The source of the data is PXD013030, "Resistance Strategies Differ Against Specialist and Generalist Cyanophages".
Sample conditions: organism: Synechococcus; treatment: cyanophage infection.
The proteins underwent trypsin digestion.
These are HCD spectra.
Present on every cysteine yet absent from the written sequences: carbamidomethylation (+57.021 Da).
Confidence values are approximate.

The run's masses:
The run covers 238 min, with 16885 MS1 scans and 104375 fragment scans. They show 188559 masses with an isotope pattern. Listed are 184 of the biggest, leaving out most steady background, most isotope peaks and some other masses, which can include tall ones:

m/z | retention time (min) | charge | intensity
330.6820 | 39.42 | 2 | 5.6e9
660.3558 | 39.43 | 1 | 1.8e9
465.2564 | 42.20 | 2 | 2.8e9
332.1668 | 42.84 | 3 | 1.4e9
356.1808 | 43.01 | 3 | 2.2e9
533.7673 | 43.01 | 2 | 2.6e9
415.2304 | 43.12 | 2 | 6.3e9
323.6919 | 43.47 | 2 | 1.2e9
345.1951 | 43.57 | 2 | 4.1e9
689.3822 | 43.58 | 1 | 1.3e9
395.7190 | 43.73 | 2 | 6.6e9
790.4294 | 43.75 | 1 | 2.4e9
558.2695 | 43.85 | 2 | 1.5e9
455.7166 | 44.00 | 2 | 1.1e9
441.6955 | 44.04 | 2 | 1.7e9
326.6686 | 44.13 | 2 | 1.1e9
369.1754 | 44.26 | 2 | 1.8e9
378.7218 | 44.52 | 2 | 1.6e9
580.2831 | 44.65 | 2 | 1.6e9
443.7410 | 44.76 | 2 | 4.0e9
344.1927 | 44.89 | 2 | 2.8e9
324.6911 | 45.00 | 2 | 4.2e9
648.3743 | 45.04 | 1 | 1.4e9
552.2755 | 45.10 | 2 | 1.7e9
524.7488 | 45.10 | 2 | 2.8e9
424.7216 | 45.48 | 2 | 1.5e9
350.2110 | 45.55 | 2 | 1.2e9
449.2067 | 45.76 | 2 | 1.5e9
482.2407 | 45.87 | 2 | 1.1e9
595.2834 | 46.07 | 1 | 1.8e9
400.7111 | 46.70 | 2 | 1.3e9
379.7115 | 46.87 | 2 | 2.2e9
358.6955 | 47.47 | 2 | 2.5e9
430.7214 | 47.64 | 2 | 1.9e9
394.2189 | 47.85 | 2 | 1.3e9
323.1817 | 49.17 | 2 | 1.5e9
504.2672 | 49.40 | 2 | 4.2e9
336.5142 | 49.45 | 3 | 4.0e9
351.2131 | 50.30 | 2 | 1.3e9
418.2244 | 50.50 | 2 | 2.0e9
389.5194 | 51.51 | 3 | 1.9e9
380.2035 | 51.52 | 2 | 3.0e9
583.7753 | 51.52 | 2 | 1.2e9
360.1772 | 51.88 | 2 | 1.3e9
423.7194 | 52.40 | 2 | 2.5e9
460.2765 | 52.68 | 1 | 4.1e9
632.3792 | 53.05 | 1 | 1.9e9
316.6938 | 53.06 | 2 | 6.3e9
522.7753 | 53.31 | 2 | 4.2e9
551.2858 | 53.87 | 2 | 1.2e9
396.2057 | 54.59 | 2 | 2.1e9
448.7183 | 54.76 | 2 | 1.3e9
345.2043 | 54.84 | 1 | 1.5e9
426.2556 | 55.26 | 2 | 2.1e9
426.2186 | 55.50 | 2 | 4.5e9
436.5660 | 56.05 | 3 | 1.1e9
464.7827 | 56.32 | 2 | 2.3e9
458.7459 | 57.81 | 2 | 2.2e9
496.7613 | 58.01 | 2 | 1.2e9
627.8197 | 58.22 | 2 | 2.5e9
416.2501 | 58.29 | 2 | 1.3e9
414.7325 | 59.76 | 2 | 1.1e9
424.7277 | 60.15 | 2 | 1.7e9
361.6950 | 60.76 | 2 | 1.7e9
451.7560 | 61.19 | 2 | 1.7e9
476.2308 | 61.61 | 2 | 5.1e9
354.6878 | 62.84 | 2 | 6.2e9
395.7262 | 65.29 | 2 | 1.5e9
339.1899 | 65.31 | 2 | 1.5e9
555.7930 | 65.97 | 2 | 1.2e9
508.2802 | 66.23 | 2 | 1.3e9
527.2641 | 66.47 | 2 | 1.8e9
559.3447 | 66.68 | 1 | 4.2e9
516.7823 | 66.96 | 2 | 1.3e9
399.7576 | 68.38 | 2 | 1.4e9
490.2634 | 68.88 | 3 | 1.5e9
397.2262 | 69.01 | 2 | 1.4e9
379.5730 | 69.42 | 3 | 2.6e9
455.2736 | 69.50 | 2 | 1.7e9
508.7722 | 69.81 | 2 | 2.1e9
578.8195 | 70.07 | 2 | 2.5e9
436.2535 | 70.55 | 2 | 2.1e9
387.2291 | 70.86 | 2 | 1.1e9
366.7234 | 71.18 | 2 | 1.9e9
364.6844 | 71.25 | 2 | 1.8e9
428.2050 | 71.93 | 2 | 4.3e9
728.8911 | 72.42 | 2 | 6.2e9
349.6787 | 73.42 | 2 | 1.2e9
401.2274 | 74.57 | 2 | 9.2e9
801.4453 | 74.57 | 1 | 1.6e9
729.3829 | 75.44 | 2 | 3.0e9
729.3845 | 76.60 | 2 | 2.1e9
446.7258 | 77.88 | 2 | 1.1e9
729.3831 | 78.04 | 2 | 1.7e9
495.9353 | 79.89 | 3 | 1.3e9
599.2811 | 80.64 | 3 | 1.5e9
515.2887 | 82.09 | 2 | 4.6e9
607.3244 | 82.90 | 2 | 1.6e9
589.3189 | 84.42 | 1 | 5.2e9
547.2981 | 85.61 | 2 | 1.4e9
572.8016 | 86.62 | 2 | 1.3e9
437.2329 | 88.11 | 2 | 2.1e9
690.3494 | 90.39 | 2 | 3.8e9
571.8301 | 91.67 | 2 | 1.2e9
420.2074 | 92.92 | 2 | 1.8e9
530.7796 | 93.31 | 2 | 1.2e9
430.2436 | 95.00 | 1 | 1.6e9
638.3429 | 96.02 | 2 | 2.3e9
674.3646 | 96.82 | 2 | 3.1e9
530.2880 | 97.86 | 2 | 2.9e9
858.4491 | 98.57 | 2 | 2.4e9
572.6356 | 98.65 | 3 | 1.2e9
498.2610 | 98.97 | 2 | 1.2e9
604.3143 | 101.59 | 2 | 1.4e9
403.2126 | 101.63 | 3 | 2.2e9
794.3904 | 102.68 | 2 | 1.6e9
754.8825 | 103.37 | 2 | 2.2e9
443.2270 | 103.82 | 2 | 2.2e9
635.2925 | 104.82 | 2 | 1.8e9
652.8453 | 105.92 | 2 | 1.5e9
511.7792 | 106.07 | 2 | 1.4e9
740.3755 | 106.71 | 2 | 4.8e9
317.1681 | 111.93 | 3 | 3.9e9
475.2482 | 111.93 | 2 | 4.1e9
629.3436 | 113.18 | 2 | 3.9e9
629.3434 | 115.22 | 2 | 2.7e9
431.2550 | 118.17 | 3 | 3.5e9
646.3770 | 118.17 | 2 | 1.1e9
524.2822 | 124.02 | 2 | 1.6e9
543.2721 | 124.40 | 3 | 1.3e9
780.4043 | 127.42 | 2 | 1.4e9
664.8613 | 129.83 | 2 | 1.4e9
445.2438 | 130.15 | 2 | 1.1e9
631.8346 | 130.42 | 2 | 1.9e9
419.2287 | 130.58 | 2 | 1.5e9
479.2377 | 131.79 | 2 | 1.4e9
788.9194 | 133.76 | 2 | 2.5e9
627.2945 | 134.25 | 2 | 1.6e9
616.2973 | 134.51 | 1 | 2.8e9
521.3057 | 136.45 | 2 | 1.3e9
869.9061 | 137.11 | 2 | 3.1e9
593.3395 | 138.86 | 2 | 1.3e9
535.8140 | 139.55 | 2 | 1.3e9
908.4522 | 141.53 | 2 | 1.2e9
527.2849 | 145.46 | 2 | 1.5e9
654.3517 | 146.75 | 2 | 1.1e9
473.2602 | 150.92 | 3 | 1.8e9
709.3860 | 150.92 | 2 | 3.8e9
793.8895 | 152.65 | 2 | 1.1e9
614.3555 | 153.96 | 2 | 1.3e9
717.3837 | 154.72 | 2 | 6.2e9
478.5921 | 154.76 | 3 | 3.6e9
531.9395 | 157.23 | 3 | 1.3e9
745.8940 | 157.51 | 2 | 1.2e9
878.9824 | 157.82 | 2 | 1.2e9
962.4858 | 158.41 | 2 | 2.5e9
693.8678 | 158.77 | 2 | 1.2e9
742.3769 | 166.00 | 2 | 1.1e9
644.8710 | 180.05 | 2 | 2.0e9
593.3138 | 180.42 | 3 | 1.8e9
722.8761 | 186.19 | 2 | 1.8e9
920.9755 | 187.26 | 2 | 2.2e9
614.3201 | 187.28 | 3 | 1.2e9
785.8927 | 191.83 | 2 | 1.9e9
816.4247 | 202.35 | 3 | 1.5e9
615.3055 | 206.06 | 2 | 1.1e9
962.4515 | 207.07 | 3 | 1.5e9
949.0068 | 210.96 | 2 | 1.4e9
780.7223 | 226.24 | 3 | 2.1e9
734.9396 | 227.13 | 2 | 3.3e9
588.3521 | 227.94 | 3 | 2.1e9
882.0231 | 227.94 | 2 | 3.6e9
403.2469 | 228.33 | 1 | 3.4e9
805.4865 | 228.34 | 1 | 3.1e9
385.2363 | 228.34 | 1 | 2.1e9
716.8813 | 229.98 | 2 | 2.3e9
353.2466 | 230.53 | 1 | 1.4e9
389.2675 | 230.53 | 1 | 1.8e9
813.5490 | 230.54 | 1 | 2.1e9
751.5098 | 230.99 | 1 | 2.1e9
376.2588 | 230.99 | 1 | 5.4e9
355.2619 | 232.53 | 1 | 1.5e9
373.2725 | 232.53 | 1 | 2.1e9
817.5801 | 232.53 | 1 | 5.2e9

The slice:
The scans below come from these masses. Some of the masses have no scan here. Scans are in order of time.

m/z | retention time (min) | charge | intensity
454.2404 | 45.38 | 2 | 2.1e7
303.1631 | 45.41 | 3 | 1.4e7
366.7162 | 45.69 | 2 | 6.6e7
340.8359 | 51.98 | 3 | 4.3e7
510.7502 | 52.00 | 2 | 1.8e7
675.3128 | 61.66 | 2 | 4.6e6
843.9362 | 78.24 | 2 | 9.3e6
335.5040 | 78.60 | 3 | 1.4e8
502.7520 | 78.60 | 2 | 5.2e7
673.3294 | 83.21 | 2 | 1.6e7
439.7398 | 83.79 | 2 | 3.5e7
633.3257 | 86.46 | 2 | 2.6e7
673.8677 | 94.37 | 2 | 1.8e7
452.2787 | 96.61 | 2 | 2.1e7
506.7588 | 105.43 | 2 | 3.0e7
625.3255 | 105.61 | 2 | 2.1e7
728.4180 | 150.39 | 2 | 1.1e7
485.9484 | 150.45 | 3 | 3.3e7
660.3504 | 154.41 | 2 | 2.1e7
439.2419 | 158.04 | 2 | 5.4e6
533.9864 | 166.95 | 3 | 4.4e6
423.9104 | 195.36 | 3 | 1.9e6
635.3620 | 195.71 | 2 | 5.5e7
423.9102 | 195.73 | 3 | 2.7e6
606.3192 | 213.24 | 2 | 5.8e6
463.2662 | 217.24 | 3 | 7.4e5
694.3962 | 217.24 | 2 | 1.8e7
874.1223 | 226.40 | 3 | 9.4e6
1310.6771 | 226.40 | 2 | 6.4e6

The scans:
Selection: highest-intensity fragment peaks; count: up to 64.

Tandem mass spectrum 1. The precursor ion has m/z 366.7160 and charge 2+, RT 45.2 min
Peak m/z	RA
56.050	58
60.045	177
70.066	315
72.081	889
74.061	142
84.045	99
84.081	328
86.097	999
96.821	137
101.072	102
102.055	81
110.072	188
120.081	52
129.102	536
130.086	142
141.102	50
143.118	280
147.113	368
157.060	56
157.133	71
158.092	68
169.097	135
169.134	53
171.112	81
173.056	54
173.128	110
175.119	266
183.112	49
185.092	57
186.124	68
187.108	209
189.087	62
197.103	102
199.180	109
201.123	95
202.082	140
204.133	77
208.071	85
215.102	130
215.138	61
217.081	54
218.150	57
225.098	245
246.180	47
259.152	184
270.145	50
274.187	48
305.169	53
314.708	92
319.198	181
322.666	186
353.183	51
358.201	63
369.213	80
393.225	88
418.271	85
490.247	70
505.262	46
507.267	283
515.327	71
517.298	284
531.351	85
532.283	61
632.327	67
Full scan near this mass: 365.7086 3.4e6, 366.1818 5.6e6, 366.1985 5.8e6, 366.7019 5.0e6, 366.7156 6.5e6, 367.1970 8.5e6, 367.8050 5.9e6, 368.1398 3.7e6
Putative peptide: SNLVTAK, 75%
Peak assignments:
60.05,a1
72.08,Imm-V
74.06,Imm-T
84.08,Imm-K-NH3
86.10,Imm-L/I
129.10,y1-H2O
130.09,y1-NH3
147.11,y1
201.12,y2-NH3
202.08,b2
218.15,y2
319.20,y3
358.20,p-NH3 2+
418.27,y4
531.35,y5

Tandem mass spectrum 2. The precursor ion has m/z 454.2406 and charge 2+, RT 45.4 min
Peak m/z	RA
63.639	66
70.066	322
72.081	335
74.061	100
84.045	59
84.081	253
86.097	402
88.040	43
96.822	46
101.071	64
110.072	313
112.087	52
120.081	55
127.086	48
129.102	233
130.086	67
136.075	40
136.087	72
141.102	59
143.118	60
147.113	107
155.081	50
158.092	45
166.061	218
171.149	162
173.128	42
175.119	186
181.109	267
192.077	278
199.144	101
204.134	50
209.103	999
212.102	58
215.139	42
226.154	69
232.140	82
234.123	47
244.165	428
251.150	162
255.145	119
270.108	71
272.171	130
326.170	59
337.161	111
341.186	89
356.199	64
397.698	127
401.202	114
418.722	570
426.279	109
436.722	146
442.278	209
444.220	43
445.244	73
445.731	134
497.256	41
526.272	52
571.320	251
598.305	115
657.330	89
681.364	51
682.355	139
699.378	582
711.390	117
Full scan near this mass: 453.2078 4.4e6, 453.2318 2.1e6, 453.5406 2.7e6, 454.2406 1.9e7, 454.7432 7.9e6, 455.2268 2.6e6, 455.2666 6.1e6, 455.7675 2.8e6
Putative peptide: AHQEGLPR, 99%
Peak assignments:
70.07,Imm-P
84.05,Imm-E-H2O
86.10,Imm-L/I
101.07,Imm-Q
110.07,Imm-H
112.09,Imm-R-NH3
158.09,y1-NH3
175.12,y1
181.11,a2
209.10,b2
255.15,y2-NH3
272.17,y2
337.16,b3
341.19,y6-H2O 2+
418.72,y7 2+
442.28,y4
445.73,p-NH3 2+
571.32,y5
681.36,y6-H2O
682.36,y6-NH3
699.38,y6

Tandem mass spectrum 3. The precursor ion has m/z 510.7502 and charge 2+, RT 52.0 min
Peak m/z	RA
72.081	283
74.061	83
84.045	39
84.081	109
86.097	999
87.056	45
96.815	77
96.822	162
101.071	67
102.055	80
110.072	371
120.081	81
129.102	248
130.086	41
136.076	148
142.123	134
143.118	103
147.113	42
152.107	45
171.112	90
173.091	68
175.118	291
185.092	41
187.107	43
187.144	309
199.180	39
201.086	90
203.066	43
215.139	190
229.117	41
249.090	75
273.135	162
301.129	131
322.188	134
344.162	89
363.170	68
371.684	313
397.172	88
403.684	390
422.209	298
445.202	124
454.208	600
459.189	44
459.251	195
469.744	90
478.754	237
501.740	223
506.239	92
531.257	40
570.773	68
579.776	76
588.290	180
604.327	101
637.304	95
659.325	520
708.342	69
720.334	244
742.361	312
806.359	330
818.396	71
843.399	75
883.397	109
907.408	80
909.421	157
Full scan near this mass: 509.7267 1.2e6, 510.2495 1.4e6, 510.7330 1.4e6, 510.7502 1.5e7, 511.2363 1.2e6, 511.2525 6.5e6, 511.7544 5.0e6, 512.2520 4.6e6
Putative peptide: LTM(+15.99)AEHFR, 99%
Peak assignments:
74.06,Imm-T
84.05,Imm-E-H2O
86.10,Imm-L/I
102.06,Imm-E
110.07,Imm-H
120.08,Imm-F
173.09,internal AE-CO
175.12,y1
187.14,a2
201.09,internal AE
215.14,b2
249.09,internal TM(+15.99)
322.19,y2
344.16,b3-H2O
371.68,y6-CH4SO 2+
403.68,y6 2+
422.21,y7-CH4SO 2+
445.20,y7-H2O 2+
454.21,y7 2+
459.25,y3
478.75,p-CH4SO 2+
501.74,p-H2O 2+
588.29,y4
659.33,y5
742.36,y6-CH4SO
806.36,y6
907.41,y7

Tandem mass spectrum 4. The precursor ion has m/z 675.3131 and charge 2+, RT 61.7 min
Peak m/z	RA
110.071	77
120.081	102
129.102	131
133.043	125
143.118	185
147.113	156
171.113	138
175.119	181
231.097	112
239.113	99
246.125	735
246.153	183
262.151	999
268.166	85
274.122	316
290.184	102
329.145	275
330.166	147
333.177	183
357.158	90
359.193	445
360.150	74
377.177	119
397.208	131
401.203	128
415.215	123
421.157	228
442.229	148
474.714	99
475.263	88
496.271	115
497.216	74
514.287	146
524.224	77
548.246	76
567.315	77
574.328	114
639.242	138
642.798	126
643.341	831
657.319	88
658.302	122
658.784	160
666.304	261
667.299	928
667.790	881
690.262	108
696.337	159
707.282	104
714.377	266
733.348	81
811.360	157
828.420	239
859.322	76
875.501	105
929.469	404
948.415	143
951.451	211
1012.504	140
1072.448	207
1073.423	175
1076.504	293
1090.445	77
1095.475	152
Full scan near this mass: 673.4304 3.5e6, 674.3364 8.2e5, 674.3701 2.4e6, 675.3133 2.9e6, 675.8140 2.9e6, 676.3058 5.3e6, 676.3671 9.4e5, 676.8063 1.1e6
Putative peptide: CLM(+15.99)TNAPGGVADK, 99%
Peak assignments:
129.10,y1-H2O
133.04,a1
147.11,y1
246.13,a2
274.12,b2
333.18,y3
357.16,b3-CH4SO
415.22,y4-NH3
421.16,b3
643.34,y7
666.30,p-H2O 2+
690.26,b6-NH3
707.28,b6
714.38,y8
828.42,y9
929.47,y10
1012.50,y11-CH4SO
1076.50,y11

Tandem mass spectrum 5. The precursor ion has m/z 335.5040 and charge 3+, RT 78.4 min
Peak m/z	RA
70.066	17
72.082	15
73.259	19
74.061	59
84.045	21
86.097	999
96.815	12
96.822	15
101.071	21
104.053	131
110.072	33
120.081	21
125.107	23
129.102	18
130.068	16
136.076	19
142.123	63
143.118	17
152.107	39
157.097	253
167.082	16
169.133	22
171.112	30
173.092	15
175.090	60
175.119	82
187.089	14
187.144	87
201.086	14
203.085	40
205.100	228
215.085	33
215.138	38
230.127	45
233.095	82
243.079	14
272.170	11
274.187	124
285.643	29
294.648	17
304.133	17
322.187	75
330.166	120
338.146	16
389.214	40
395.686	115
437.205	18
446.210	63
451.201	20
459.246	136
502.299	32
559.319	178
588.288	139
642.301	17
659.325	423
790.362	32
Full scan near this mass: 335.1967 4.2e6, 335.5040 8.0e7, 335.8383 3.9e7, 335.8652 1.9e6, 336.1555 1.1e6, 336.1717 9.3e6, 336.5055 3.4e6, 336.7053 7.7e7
Compared with scan 3, this peptide measures about 16.00 Da lighter. The peaks in common include that scan's b2, y1, y2, y3, y4 and y5. Shifted by that mass, divided by the ion's charge: scan 3's y6 to 790.36, y6 2+ to 395.69, y7 2+ to 446.21.
Putative peptide: LTMAEHFR, 99%
Peak assignments:
74.06,Imm-T
84.05,Imm-E-H2O
86.10,Imm-L/I
104.05,Imm-M
110.07,Imm-H
120.08,Imm-F
173.09,internal AE-CO
175.09,internal MA-CO
175.12,y1
187.14,a2
201.09,internal AE
203.09,internal MA
205.10,internal TM-CO
215.09,internal TM-H2O
215.14,b2
230.13,y3 2+
233.10,internal TM
285.64,y4-H2O 2+
294.65,y4 2+
304.13,internal TMA
322.19,y2
330.17,y5 2+
338.15,internal AEH
395.69,y6 2+
437.21,y7-H2O 2+
446.21,y7 2+
459.25,y3
588.29,y4
642.30,y5-NH3
659.33,y5
790.36,y6

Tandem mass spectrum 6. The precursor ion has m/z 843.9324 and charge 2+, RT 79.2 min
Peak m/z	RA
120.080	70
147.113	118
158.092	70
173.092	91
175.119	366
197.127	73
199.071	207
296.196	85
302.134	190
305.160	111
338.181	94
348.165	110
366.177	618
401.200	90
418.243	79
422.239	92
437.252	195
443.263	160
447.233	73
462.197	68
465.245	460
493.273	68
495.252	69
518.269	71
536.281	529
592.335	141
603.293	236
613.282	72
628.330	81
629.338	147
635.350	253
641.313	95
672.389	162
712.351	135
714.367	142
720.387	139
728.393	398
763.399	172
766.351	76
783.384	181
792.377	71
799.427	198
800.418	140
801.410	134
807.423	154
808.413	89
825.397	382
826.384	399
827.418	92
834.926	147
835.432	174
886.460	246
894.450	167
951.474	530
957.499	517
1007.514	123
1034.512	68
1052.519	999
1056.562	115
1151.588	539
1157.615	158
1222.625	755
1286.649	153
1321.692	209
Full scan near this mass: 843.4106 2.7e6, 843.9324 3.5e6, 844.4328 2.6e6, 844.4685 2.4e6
Putative peptide: TAEVETVASAPTSPAQK, 99%
Peak assignments:
147.11,y1
173.09,b2
302.13,b3
401.20,b4
443.26,y4
613.28,b6-H2O
712.35,b7-H2O
728.39,y7
783.38,b8-H2O
799.43,y8
834.93,p-H2O 2+
835.43,p-H2O 2+ isotope
886.46,y9
957.50,y10
1056.56,y11
1157.62,y12
1286.65,y13

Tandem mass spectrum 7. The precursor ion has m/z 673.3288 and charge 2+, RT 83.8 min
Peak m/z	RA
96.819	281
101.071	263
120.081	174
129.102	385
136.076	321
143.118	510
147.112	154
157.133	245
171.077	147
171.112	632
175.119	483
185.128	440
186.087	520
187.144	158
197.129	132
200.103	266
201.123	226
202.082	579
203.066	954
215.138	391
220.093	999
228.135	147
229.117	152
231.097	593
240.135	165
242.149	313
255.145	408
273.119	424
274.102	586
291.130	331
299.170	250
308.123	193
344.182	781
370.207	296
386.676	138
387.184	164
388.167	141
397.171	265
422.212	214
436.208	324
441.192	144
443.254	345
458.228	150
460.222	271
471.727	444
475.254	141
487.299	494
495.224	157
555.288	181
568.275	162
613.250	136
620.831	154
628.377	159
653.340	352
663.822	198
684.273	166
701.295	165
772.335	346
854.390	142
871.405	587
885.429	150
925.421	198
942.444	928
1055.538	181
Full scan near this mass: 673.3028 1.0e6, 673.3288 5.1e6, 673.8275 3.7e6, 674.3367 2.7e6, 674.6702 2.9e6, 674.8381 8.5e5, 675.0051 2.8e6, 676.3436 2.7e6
Putative peptide: AVAQGQCGVALANS, 99%
Peak assignments:
101.07,Imm-Q
143.12,a2
157.13,internal AL-CO
171.11,b2
185.13,internal AL
186.09,internal QG
200.10,internal AQ
202.08,y2-H2O
203.07,y2-NH3
220.09,y2
228.14,internal GVA
242.15,b3
273.12,y3-H2O
274.10,y3-NH3
291.13,y3
299.17,internal VAQ
370.21,b4
387.18,y4-NH3
388.17,internal CGVA
458.23,y5-NH3
475.25,y5
555.29,b6
772.34,b8
871.41,b9
925.42,b10-NH3
942.44,b10
1055.54,b11

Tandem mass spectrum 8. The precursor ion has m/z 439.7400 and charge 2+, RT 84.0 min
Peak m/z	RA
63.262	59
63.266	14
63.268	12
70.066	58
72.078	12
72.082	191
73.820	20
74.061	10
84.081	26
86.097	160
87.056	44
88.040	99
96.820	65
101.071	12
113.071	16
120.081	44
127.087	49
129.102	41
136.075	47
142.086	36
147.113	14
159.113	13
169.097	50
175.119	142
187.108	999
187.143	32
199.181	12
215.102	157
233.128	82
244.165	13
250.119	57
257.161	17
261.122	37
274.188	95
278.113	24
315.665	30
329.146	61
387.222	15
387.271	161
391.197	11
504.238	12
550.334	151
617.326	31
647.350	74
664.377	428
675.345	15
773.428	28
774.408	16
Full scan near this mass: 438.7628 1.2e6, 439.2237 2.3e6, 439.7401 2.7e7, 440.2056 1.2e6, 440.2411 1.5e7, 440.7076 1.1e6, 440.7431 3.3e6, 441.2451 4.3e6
Putative peptide: DVNYIVR, 99%
Peak assignments:
72.08,Imm-V
86.10,Imm-L/I
87.06,Imm-N
88.04,a1
136.08,Imm-Y
175.12,y1
187.11,a2
215.10,b2
250.12,internal NY-CO
257.16,y2-NH3
274.19,y2
278.11,internal NY
329.15,b3
387.27,y3
391.20,internal NYI
550.33,y4
647.35,y5-NH3
664.38,y5

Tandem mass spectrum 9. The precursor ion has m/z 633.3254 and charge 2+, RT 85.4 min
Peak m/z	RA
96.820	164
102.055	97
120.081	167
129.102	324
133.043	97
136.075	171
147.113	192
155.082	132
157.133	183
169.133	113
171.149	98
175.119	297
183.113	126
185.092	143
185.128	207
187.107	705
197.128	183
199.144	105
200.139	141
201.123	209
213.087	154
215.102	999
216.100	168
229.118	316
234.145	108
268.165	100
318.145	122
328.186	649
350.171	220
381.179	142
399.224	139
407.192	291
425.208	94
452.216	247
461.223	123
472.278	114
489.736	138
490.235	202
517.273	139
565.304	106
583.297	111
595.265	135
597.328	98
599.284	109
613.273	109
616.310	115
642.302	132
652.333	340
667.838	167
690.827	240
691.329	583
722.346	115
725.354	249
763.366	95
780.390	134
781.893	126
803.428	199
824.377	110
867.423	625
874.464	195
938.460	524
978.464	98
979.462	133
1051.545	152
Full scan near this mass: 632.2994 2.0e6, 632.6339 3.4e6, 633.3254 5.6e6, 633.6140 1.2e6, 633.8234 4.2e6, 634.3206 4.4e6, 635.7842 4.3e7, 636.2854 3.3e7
Putative peptide: DVLASQSLAM(+15.99)SK, 99%
Peak assignments:
129.10,y1-H2O
147.11,y1
157.13,internal LA-CO
183.11,internal SL-H2O
185.13,internal LA
187.11,a2
201.12,internal SL
215.10,b2
216.10,internal SQ
234.15,y2
328.19,b3
381.18,y3
399.22,b4
425.21,y8-H2O 2+
452.22,y4
461.22,y9-NH3 2+
517.27,y10-H2O 2+
565.30,y5
652.33,y6
763.37,y7-NH3
780.39,y7
803.43,y8-CH4SO
867.42,y8
874.46,y9-CH4SO
938.46,y9
1051.55,y10

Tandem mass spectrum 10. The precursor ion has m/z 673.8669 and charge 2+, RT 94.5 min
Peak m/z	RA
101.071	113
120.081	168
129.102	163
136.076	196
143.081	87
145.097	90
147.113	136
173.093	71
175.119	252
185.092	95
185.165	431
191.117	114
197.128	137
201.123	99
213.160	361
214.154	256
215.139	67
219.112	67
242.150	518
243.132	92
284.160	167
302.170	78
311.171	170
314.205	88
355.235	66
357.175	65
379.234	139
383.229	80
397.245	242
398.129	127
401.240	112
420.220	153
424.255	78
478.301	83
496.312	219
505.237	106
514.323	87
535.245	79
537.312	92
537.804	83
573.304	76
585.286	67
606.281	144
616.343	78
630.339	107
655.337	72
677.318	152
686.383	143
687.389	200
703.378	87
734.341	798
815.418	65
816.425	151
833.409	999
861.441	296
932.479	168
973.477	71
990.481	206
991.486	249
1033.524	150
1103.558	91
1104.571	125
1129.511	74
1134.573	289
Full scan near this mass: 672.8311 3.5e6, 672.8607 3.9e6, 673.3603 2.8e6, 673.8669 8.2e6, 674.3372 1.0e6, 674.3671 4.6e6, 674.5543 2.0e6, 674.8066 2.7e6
Putative peptide: VITTVVGAADSASR, 99%
Peak assignments:
143.08,internal AA
175.12,y1
185.17,a2
197.13,internal IT-H2O
201.12,internal TV
213.16,b2
215.14,internal IT
284.16,internal TTV-H2O
302.17,internal TTV
314.21,b3
397.25,b4-H2O
401.24,internal TTVV
420.22,y4
496.31,b5-H2O
514.32,b5
535.25,y5
606.28,y6
677.32,y7
734.34,y8
833.41,y9
932.48,y10
1033.52,y11
1134.57,y12

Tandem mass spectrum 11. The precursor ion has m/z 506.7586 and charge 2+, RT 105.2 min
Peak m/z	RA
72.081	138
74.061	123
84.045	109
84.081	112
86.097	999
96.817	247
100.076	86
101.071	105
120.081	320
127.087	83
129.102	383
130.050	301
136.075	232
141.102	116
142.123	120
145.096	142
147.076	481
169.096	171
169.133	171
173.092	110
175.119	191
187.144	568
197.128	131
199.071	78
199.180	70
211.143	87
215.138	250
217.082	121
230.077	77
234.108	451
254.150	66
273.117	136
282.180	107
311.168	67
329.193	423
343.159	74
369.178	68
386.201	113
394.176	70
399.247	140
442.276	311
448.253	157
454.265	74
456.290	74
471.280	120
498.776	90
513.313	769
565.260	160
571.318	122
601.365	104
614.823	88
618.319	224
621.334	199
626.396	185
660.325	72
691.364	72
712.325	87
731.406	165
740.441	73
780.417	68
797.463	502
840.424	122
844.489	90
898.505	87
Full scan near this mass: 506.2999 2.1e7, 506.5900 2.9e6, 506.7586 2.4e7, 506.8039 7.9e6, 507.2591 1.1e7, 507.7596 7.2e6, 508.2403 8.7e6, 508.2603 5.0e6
Putative peptide: ATKFPSFSQ, 99%
Peak assignments:
74.06,Imm-T
84.05,Imm-Q-NH3
84.08,Imm-K-NH3
101.07,Imm-Q
120.08,Imm-F
130.05,y1-NH3
145.10,a2
147.08,y1
173.09,b2
217.08,y2-NH3
234.11,y2
448.25,b4
565.26,y5
712.33,y6
840.42,y7

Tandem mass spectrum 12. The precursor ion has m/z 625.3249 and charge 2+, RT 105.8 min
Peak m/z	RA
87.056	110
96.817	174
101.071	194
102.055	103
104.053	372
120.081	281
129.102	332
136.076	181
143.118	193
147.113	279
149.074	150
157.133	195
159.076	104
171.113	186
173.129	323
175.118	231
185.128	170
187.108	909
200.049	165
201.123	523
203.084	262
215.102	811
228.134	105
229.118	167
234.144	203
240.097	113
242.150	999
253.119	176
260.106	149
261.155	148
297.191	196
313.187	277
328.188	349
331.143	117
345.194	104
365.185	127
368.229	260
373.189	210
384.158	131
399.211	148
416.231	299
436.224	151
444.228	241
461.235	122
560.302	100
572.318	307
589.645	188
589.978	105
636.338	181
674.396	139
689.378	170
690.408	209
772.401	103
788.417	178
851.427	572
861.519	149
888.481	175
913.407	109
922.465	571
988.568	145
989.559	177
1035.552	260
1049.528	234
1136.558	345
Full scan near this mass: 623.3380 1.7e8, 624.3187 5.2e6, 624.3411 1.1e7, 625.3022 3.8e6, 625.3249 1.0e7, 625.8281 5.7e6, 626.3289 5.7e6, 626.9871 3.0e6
Compared with scan 9, this peptide measures about 16.00 Da lighter. Recurring here: scan 9's b2, b3, y1 and y2. Moved by the same mass: that scan's y3 to 365.19, y4 to 436.22, y6 to 636.34, y8 to 851.43, y9 to 922.47.
Putative peptide: DVLASQSLAMSK, 99%
Peak assignments:
101.07,Imm-Q
104.05,Imm-M
129.10,y1-H2O
147.11,y1
187.11,a2
215.10,b2
234.14,y2
328.19,b3
365.19,y3
436.22,y4
636.34,y6
851.43,y8
922.47,y9
1035.55,y10

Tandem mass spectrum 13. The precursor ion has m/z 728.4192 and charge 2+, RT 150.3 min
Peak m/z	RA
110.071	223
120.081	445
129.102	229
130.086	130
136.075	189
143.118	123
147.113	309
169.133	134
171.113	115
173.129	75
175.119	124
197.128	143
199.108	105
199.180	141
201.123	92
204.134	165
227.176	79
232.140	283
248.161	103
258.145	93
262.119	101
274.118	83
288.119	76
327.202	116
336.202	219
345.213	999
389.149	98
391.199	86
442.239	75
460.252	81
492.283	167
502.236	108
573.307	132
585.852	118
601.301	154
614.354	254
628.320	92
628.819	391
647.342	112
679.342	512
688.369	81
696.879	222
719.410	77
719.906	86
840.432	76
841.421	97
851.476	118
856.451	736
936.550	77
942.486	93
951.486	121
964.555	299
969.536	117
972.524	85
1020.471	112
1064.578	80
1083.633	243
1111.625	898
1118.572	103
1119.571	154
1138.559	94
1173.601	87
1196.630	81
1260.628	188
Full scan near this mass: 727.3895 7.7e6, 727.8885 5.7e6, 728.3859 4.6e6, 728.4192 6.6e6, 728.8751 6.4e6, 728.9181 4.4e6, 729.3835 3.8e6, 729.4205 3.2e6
Putative peptide: GIDRPAIGALFPTK, 99%
Peak assignments:
120.08,Imm-F
129.10,y1-H2O
130.09,y1-NH3
143.12,a2
147.11,y1
171.11,b2
248.16,y2
258.15,a3
327.20,y3-H2O
345.21,y3
442.24,b4
492.28,y4
585.85,y11 2+
719.41,p-H2O 2+
719.91,p-NH3 2+
851.48,b9
964.56,b10
1083.63,a11
1111.63,b11
Probably co-isolated: VPSGM(+15.99)LPALDLDGR, charge 2, m/z 728.88; its peaks: y1 175.12, b2 197.13, y2 232.14, y4 460.25, b6 601.30, y8 856.45, y9 969.54, y12 1260.63

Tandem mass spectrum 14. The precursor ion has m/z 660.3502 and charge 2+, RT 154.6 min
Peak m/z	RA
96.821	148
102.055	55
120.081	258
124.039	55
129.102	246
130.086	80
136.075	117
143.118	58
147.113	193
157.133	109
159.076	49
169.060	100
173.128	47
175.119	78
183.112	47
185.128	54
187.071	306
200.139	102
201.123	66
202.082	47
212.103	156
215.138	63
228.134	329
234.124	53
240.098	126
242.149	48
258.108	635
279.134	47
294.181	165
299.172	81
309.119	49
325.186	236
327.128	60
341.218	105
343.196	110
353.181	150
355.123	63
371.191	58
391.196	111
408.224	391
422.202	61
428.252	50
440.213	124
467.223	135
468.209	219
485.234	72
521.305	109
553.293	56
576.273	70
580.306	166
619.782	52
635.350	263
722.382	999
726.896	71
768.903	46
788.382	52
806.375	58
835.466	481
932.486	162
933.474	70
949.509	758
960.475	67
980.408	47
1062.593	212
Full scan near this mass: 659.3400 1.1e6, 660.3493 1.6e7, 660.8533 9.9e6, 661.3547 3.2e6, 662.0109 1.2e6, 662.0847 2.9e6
Putative peptide: EGALNLSNINFK, 99%
Peak assignments:
102.06,a1
120.08,Imm-F
129.10,y1-H2O
130.09,y1-NH3
147.11,y1
157.13,internal AL-CO
159.08,a2
169.06,b2-H2O
173.13,internal LS-CO
183.11,internal LS-H2O
185.13,internal AL
187.07,b2
200.14,internal LN-CO
201.12,internal LS
202.08,internal SN
228.13,internal LN
240.10,b3-H2O
242.15,internal GAL
258.11,b3
294.18,y2
299.17,internal ALN
341.22,internal LNL
343.20,a4
353.18,b4-H2O
371.19,b4
391.20,y3-NH3
408.22,y3
428.25,internal LNLS
467.22,b5-H2O
468.21,b5-NH3
485.23,b5
521.31,y4
580.31,b6-H2O
635.35,y5
722.38,y6
835.47,y7
932.49,y8-NH3
949.51,y8
1062.59,y9

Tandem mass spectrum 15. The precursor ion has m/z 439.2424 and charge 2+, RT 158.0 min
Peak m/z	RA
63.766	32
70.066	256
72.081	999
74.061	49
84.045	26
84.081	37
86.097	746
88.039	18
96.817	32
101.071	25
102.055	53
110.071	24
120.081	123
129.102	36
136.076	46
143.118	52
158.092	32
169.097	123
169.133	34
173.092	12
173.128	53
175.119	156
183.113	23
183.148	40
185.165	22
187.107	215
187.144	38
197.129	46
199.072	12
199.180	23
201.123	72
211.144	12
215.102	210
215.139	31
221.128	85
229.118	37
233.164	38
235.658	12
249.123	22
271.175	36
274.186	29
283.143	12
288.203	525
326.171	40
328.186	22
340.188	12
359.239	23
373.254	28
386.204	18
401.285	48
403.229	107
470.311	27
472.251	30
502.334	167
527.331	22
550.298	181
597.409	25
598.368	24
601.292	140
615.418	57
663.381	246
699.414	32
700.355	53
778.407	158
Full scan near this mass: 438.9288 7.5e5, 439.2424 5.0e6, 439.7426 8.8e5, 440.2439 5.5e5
Putative peptide: VDLFDLR, 99%
Peak assignments:
72.08,Imm-V
86.10,Imm-L/I
88.04,Imm-D
120.08,Imm-F
158.09,y1-NH3
175.12,y1
187.11,a2
201.12,internal DL-CO
215.10,b2
229.12,internal DL
271.18,y2-NH3
288.20,y2
328.19,b3
386.20,y3-NH3
403.23,y3
550.30,y4
663.38,y5
778.41,y6

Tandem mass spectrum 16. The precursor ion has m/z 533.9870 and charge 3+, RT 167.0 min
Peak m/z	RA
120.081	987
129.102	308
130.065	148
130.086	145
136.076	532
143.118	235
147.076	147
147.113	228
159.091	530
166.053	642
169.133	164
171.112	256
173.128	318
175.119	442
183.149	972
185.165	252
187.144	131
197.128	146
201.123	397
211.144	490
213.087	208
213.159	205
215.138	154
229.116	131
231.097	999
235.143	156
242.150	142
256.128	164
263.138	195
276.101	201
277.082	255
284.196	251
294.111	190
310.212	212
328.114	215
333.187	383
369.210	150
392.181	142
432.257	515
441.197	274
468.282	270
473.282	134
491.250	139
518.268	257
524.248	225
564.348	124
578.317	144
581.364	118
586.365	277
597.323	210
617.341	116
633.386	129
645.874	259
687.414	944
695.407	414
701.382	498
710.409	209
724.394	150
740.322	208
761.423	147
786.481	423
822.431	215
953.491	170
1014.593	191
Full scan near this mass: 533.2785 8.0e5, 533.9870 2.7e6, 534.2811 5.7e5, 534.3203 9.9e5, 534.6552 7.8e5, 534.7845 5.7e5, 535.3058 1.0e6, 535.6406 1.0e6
Putative peptide: PIVYLDLVTSRPVK, 99%
Peak assignments:
129.10,y1-H2O
130.09,y1-NH3
136.08,Imm-Y
147.11,y1
183.15,a2
211.14,b2
310.21,b3
392.18,internal YLD
491.25,internal VYLD
564.35,y10 2+
586.37,b5
645.87,y11 2+
687.41,y6
695.41,y12 2+
701.38,b6
786.48,y7
1014.59,b9

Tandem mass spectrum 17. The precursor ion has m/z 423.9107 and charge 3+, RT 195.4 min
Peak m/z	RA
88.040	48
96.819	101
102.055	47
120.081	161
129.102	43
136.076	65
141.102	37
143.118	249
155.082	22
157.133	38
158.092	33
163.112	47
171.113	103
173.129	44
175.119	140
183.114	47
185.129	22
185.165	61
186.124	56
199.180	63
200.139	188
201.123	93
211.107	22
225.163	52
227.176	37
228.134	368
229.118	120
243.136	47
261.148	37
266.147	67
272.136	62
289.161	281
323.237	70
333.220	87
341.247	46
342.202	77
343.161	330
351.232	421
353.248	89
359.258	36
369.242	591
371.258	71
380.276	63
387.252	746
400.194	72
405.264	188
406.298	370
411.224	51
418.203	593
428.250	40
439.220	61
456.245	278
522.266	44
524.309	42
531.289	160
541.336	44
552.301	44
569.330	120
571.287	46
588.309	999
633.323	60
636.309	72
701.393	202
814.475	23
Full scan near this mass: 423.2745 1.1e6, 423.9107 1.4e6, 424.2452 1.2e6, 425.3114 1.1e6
Putative peptide: NLDLLLGLENR, 99%
Peak assignments:
88.04,Imm-D
102.06,Imm-E
143.12,internal LG-CO
158.09,y1-NH3
171.11,internal LG
175.12,y1
199.18,internal LL-CO
200.14,a2
201.12,internal LD-CO
211.11,b2-NH3
227.18,internal LL
228.13,b2
229.12,internal LD
243.14,internal LE
266.15,y4 2+
272.14,y2-NH3
289.16,y2
342.20,internal LDL
343.16,b3
400.19,y3-H2O
418.20,y3
428.25,a4
439.22,b4-NH3
456.25,b4
531.29,y4
541.34,a5
552.30,b5-NH3
569.33,b5
571.29,y5-NH3
588.31,y5
701.39,y6
814.48,y7

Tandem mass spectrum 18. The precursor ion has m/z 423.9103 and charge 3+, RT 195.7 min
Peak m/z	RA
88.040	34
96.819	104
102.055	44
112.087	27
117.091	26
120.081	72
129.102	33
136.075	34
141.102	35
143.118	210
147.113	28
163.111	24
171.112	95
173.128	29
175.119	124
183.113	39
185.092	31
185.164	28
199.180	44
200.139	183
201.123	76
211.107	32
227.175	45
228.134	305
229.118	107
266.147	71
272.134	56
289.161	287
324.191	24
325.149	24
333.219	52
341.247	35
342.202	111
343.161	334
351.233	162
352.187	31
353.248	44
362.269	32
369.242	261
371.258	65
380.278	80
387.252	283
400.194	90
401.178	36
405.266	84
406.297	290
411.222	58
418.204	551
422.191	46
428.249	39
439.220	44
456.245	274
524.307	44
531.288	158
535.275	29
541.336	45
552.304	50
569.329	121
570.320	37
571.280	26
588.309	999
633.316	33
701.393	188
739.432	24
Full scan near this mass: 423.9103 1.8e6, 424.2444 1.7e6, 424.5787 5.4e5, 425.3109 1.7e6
Same precursor as scan 17 and at about the same time. The peaks in common include scan 17's b5, y1, y2, y3, y4, y4 2+, y5 and y6.
Putative peptide: NLDLLLGLENR, 99%
Peak assignments:
88.04,Imm-D
102.06,Imm-E
112.09,Imm-R-NH3
143.12,internal LG-CO
171.11,internal LG
175.12,y1
199.18,internal LL-CO
200.14,a2
201.12,internal LD-CO
211.11,b2-NH3
227.18,internal LL
228.13,b2
229.12,internal LD
266.15,y4 2+
272.13,y2-NH3
289.16,y2
325.15,b3-H2O
342.20,internal LDL
343.16,b3
400.19,y3-H2O
401.18,y3-NH3
418.20,y3
428.25,a4
439.22,b4-NH3
456.25,b4
531.29,y4
541.34,a5
552.30,b5-NH3
569.33,b5
571.28,y5-NH3
588.31,y5
701.39,y6
739.43,b7

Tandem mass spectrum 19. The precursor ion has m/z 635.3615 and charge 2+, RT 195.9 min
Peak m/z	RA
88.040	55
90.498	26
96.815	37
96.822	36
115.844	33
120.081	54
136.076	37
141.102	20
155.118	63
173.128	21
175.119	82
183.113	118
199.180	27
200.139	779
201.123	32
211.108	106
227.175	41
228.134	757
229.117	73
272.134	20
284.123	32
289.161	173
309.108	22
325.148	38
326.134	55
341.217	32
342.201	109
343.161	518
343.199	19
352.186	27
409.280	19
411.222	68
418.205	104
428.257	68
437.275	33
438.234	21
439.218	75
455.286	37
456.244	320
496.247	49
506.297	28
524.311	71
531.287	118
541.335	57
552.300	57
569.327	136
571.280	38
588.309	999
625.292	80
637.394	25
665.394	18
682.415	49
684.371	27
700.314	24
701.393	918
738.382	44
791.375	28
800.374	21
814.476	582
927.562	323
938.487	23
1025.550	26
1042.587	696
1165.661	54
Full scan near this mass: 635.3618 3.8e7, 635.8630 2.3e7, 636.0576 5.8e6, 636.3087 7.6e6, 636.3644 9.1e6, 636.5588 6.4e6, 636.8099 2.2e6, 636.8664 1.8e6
Same neutral mass as scan 18, in a different charge state and at about the same time. The peaks in common include that scan's b4, b5, y1, y2, y3, y4, y5 and y6.
Putative peptide: NLDLLLGLENR, 99%
Peak assignments:
88.04,Imm-D
175.12,y1
199.18,internal LL-CO
200.14,a2
201.12,internal LD-CO
211.11,b2-NH3
227.18,internal LL
228.13,b2
229.12,internal LD
272.13,y2-NH3
289.16,y2
325.15,b3-H2O
326.13,b3-NH3
342.20,internal LDL
343.16,b3
418.21,y3
438.23,b4-H2O
439.22,b4-NH3
455.29,internal LDLL
456.24,b4
531.29,y4
541.34,a5
552.30,b5-NH3
569.33,b5
571.28,y5-NH3
588.31,y5
682.42,b6
684.37,y6-NH3
701.39,y6
814.48,y7
927.56,y8
1042.59,y9

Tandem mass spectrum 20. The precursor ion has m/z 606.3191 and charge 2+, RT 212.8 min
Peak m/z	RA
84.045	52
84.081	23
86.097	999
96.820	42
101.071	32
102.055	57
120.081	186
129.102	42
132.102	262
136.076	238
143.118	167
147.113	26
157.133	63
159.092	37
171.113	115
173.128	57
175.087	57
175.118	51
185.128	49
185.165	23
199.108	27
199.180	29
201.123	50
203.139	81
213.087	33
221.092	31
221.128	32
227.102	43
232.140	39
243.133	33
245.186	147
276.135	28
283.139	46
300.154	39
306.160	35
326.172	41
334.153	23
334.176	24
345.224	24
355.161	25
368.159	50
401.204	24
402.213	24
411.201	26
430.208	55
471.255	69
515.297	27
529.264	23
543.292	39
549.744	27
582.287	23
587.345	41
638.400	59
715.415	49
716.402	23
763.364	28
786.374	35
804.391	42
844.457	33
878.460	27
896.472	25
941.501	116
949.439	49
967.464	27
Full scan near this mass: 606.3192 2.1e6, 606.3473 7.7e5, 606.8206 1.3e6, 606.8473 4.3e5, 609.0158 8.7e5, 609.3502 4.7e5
Putative peptide: GLETGAAFGYLL, 99%
Peak assignments:
84.05,Imm-E-H2O
86.10,Imm-L/I
102.06,Imm-E
120.08,Imm-F
132.10,y1
136.08,Imm-Y
143.12,a2
171.11,b2
221.09,internal GY
243.13,internal LE
245.19,y2
276.14,internal AFG
300.15,b3
334.18,internal GYL
368.16,internal FGY
401.20,b4
529.26,b6
582.29,b7-H2O
786.37,b9-H2O
804.39,b9
949.44,b10-H2O
967.46,b10

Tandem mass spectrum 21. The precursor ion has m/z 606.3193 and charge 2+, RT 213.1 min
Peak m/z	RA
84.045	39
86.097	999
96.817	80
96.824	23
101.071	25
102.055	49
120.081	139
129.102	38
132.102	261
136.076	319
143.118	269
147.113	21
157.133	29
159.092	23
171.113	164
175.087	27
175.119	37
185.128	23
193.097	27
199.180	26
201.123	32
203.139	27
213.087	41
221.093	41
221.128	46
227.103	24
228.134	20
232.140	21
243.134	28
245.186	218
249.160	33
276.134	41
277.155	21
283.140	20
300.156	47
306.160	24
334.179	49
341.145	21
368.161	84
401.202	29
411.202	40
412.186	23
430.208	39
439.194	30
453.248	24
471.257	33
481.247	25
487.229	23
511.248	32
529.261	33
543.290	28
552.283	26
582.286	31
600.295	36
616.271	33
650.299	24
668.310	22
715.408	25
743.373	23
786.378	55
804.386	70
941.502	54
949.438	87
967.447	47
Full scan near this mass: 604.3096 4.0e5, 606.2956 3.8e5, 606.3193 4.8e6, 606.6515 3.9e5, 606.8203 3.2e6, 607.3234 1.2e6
Same precursor as scan 20 and at about the same time. Recurring here: scan 20's b2, b3, b4, b6, b9, b10, y1 and y2.
Putative peptide: GLETGAAFGYLL, 99%
Peak assignments:
84.05,Imm-E-H2O
86.10,Imm-L/I
102.06,Imm-E
120.08,Imm-F
132.10,y1
136.08,Imm-Y
143.12,a2
171.11,b2
193.10,internal GY-CO
221.09,internal GY
243.13,internal LE
245.19,y2
249.16,internal YL-CO
276.13,internal AFG
277.16,internal YL
300.16,b3
368.16,internal FGY
401.20,b4
439.19,internal AFGY
481.25,internal FGYL
511.25,b6-H2O
529.26,b6
582.29,b7-H2O
600.30,b7
786.38,b9-H2O
804.39,b9
949.44,b10-H2O
967.45,b10

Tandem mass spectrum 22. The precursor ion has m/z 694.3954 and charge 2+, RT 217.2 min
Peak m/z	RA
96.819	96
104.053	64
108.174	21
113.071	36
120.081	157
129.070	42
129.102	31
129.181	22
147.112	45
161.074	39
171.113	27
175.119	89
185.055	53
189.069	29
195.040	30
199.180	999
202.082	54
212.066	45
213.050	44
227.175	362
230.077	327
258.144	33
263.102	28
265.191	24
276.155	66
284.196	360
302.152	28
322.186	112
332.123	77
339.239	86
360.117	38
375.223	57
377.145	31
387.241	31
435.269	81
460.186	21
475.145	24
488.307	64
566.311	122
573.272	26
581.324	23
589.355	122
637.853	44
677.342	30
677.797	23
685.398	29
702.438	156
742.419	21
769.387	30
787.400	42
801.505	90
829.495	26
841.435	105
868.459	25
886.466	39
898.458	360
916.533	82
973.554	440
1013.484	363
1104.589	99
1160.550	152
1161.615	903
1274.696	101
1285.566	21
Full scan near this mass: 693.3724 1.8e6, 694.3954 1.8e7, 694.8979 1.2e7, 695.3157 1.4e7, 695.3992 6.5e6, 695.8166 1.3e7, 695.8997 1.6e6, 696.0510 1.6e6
Putative peptide: ILGMGDVLTLVEK, 99%
Peak assignments:
104.05,Imm-M
129.10,y1-H2O
147.11,y1
161.07,internal GM-CO
171.11,internal LG
189.07,internal GM
199.18,a2
227.18,b2
258.14,y2-H2O
276.16,y2
284.20,b3
302.15,internal LGM
375.22,y3
488.31,y4
589.36,y5
637.85,y12 2+
702.44,y6
801.51,y7
916.53,y8
973.55,y9
1104.59,y10
1161.62,y11
1274.70,y12

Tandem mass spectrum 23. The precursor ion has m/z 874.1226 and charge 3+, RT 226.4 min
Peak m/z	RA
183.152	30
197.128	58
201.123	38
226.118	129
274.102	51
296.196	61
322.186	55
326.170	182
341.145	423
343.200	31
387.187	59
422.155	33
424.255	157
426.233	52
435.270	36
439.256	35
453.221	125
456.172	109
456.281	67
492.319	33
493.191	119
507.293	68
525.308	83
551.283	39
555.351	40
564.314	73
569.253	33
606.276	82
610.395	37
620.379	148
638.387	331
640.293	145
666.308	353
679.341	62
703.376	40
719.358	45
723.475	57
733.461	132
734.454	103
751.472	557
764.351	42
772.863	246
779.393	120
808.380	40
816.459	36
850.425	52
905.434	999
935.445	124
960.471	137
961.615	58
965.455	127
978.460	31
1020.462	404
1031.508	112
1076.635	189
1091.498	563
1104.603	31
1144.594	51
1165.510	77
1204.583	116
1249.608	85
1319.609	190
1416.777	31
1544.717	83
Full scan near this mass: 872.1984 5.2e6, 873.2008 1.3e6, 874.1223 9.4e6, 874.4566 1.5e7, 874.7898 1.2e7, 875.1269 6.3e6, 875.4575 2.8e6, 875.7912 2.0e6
Putative peptide: PVVQTLLPLDPQDIADPEDEIFR, 99%
Peak assignments:
197.13,b2
226.12,internal PQ
296.20,b3
322.19,y2
326.17,internal PLD
341.15,internal DPQ
424.26,b4
435.27,y3
439.26,internal LPLD
453.22,y7 2+
456.17,internal DPQD
456.28,internal QTLL
507.29,b5-H2O
551.28,internal PLDPQ
564.31,y4
610.40,a6
620.38,b6-H2O
638.39,b6
640.29,internal PQDIAD
666.31,internal PLDPQD
679.34,y5
723.48,a7
733.46,b7-H2O
751.47,b7
764.35,y13-NH3 2+
772.86,y13 2+
808.38,y6
905.43,y7
935.45,y16 2+
961.62,b9
1020.46,y8
1076.64,b10
1091.50,y9
1204.58,y10
1319.61,y11
1416.78,b13
1544.72,y13

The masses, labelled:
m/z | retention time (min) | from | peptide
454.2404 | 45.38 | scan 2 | AHQEGLPR
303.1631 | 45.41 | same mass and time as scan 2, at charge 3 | AHQEGLPR
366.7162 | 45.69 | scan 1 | SNLVTAK (uncertain)
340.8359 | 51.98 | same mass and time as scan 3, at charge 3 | LTM(+15.99)AEHFR
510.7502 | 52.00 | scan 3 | LTM(+15.99)AEHFR
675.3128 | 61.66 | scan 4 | CLM(+15.99)TNAPGGVADK
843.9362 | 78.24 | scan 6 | TAEVETVASAPTSPAQK
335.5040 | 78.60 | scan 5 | LTMAEHFR
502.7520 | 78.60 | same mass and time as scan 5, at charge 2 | LTMAEHFR
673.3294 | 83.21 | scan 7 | AVAQGQCGVALANS
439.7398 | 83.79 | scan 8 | DVNYIVR
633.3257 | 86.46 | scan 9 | DVLASQSLAM(+15.99)SK
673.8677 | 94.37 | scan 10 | VITTVVGAADSASR
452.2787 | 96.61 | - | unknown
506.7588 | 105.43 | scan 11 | ATKFPSFSQ
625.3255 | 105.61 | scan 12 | DVLASQSLAMSK
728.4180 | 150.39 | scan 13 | GIDRPAIGALFPTK
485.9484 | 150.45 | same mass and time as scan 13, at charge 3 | GIDRPAIGALFPTK
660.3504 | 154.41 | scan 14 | EGALNLSNINFK
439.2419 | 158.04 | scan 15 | VDLFDLR
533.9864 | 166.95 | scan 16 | PIVYLDLVTSRPVK
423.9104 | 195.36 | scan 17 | NLDLLLGLENR
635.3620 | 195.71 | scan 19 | NLDLLLGLENR
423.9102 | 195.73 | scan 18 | NLDLLLGLENR
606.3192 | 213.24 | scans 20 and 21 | GLETGAAFGYLL
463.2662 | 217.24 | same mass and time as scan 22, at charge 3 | ILGMGDVLTLVEK
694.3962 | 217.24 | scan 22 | ILGMGDVLTLVEK
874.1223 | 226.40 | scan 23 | PVVQTLLPLDPQDIADPEDEIFR
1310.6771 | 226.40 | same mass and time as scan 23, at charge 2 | PVVQTLLPLDPQDIADPEDEIFR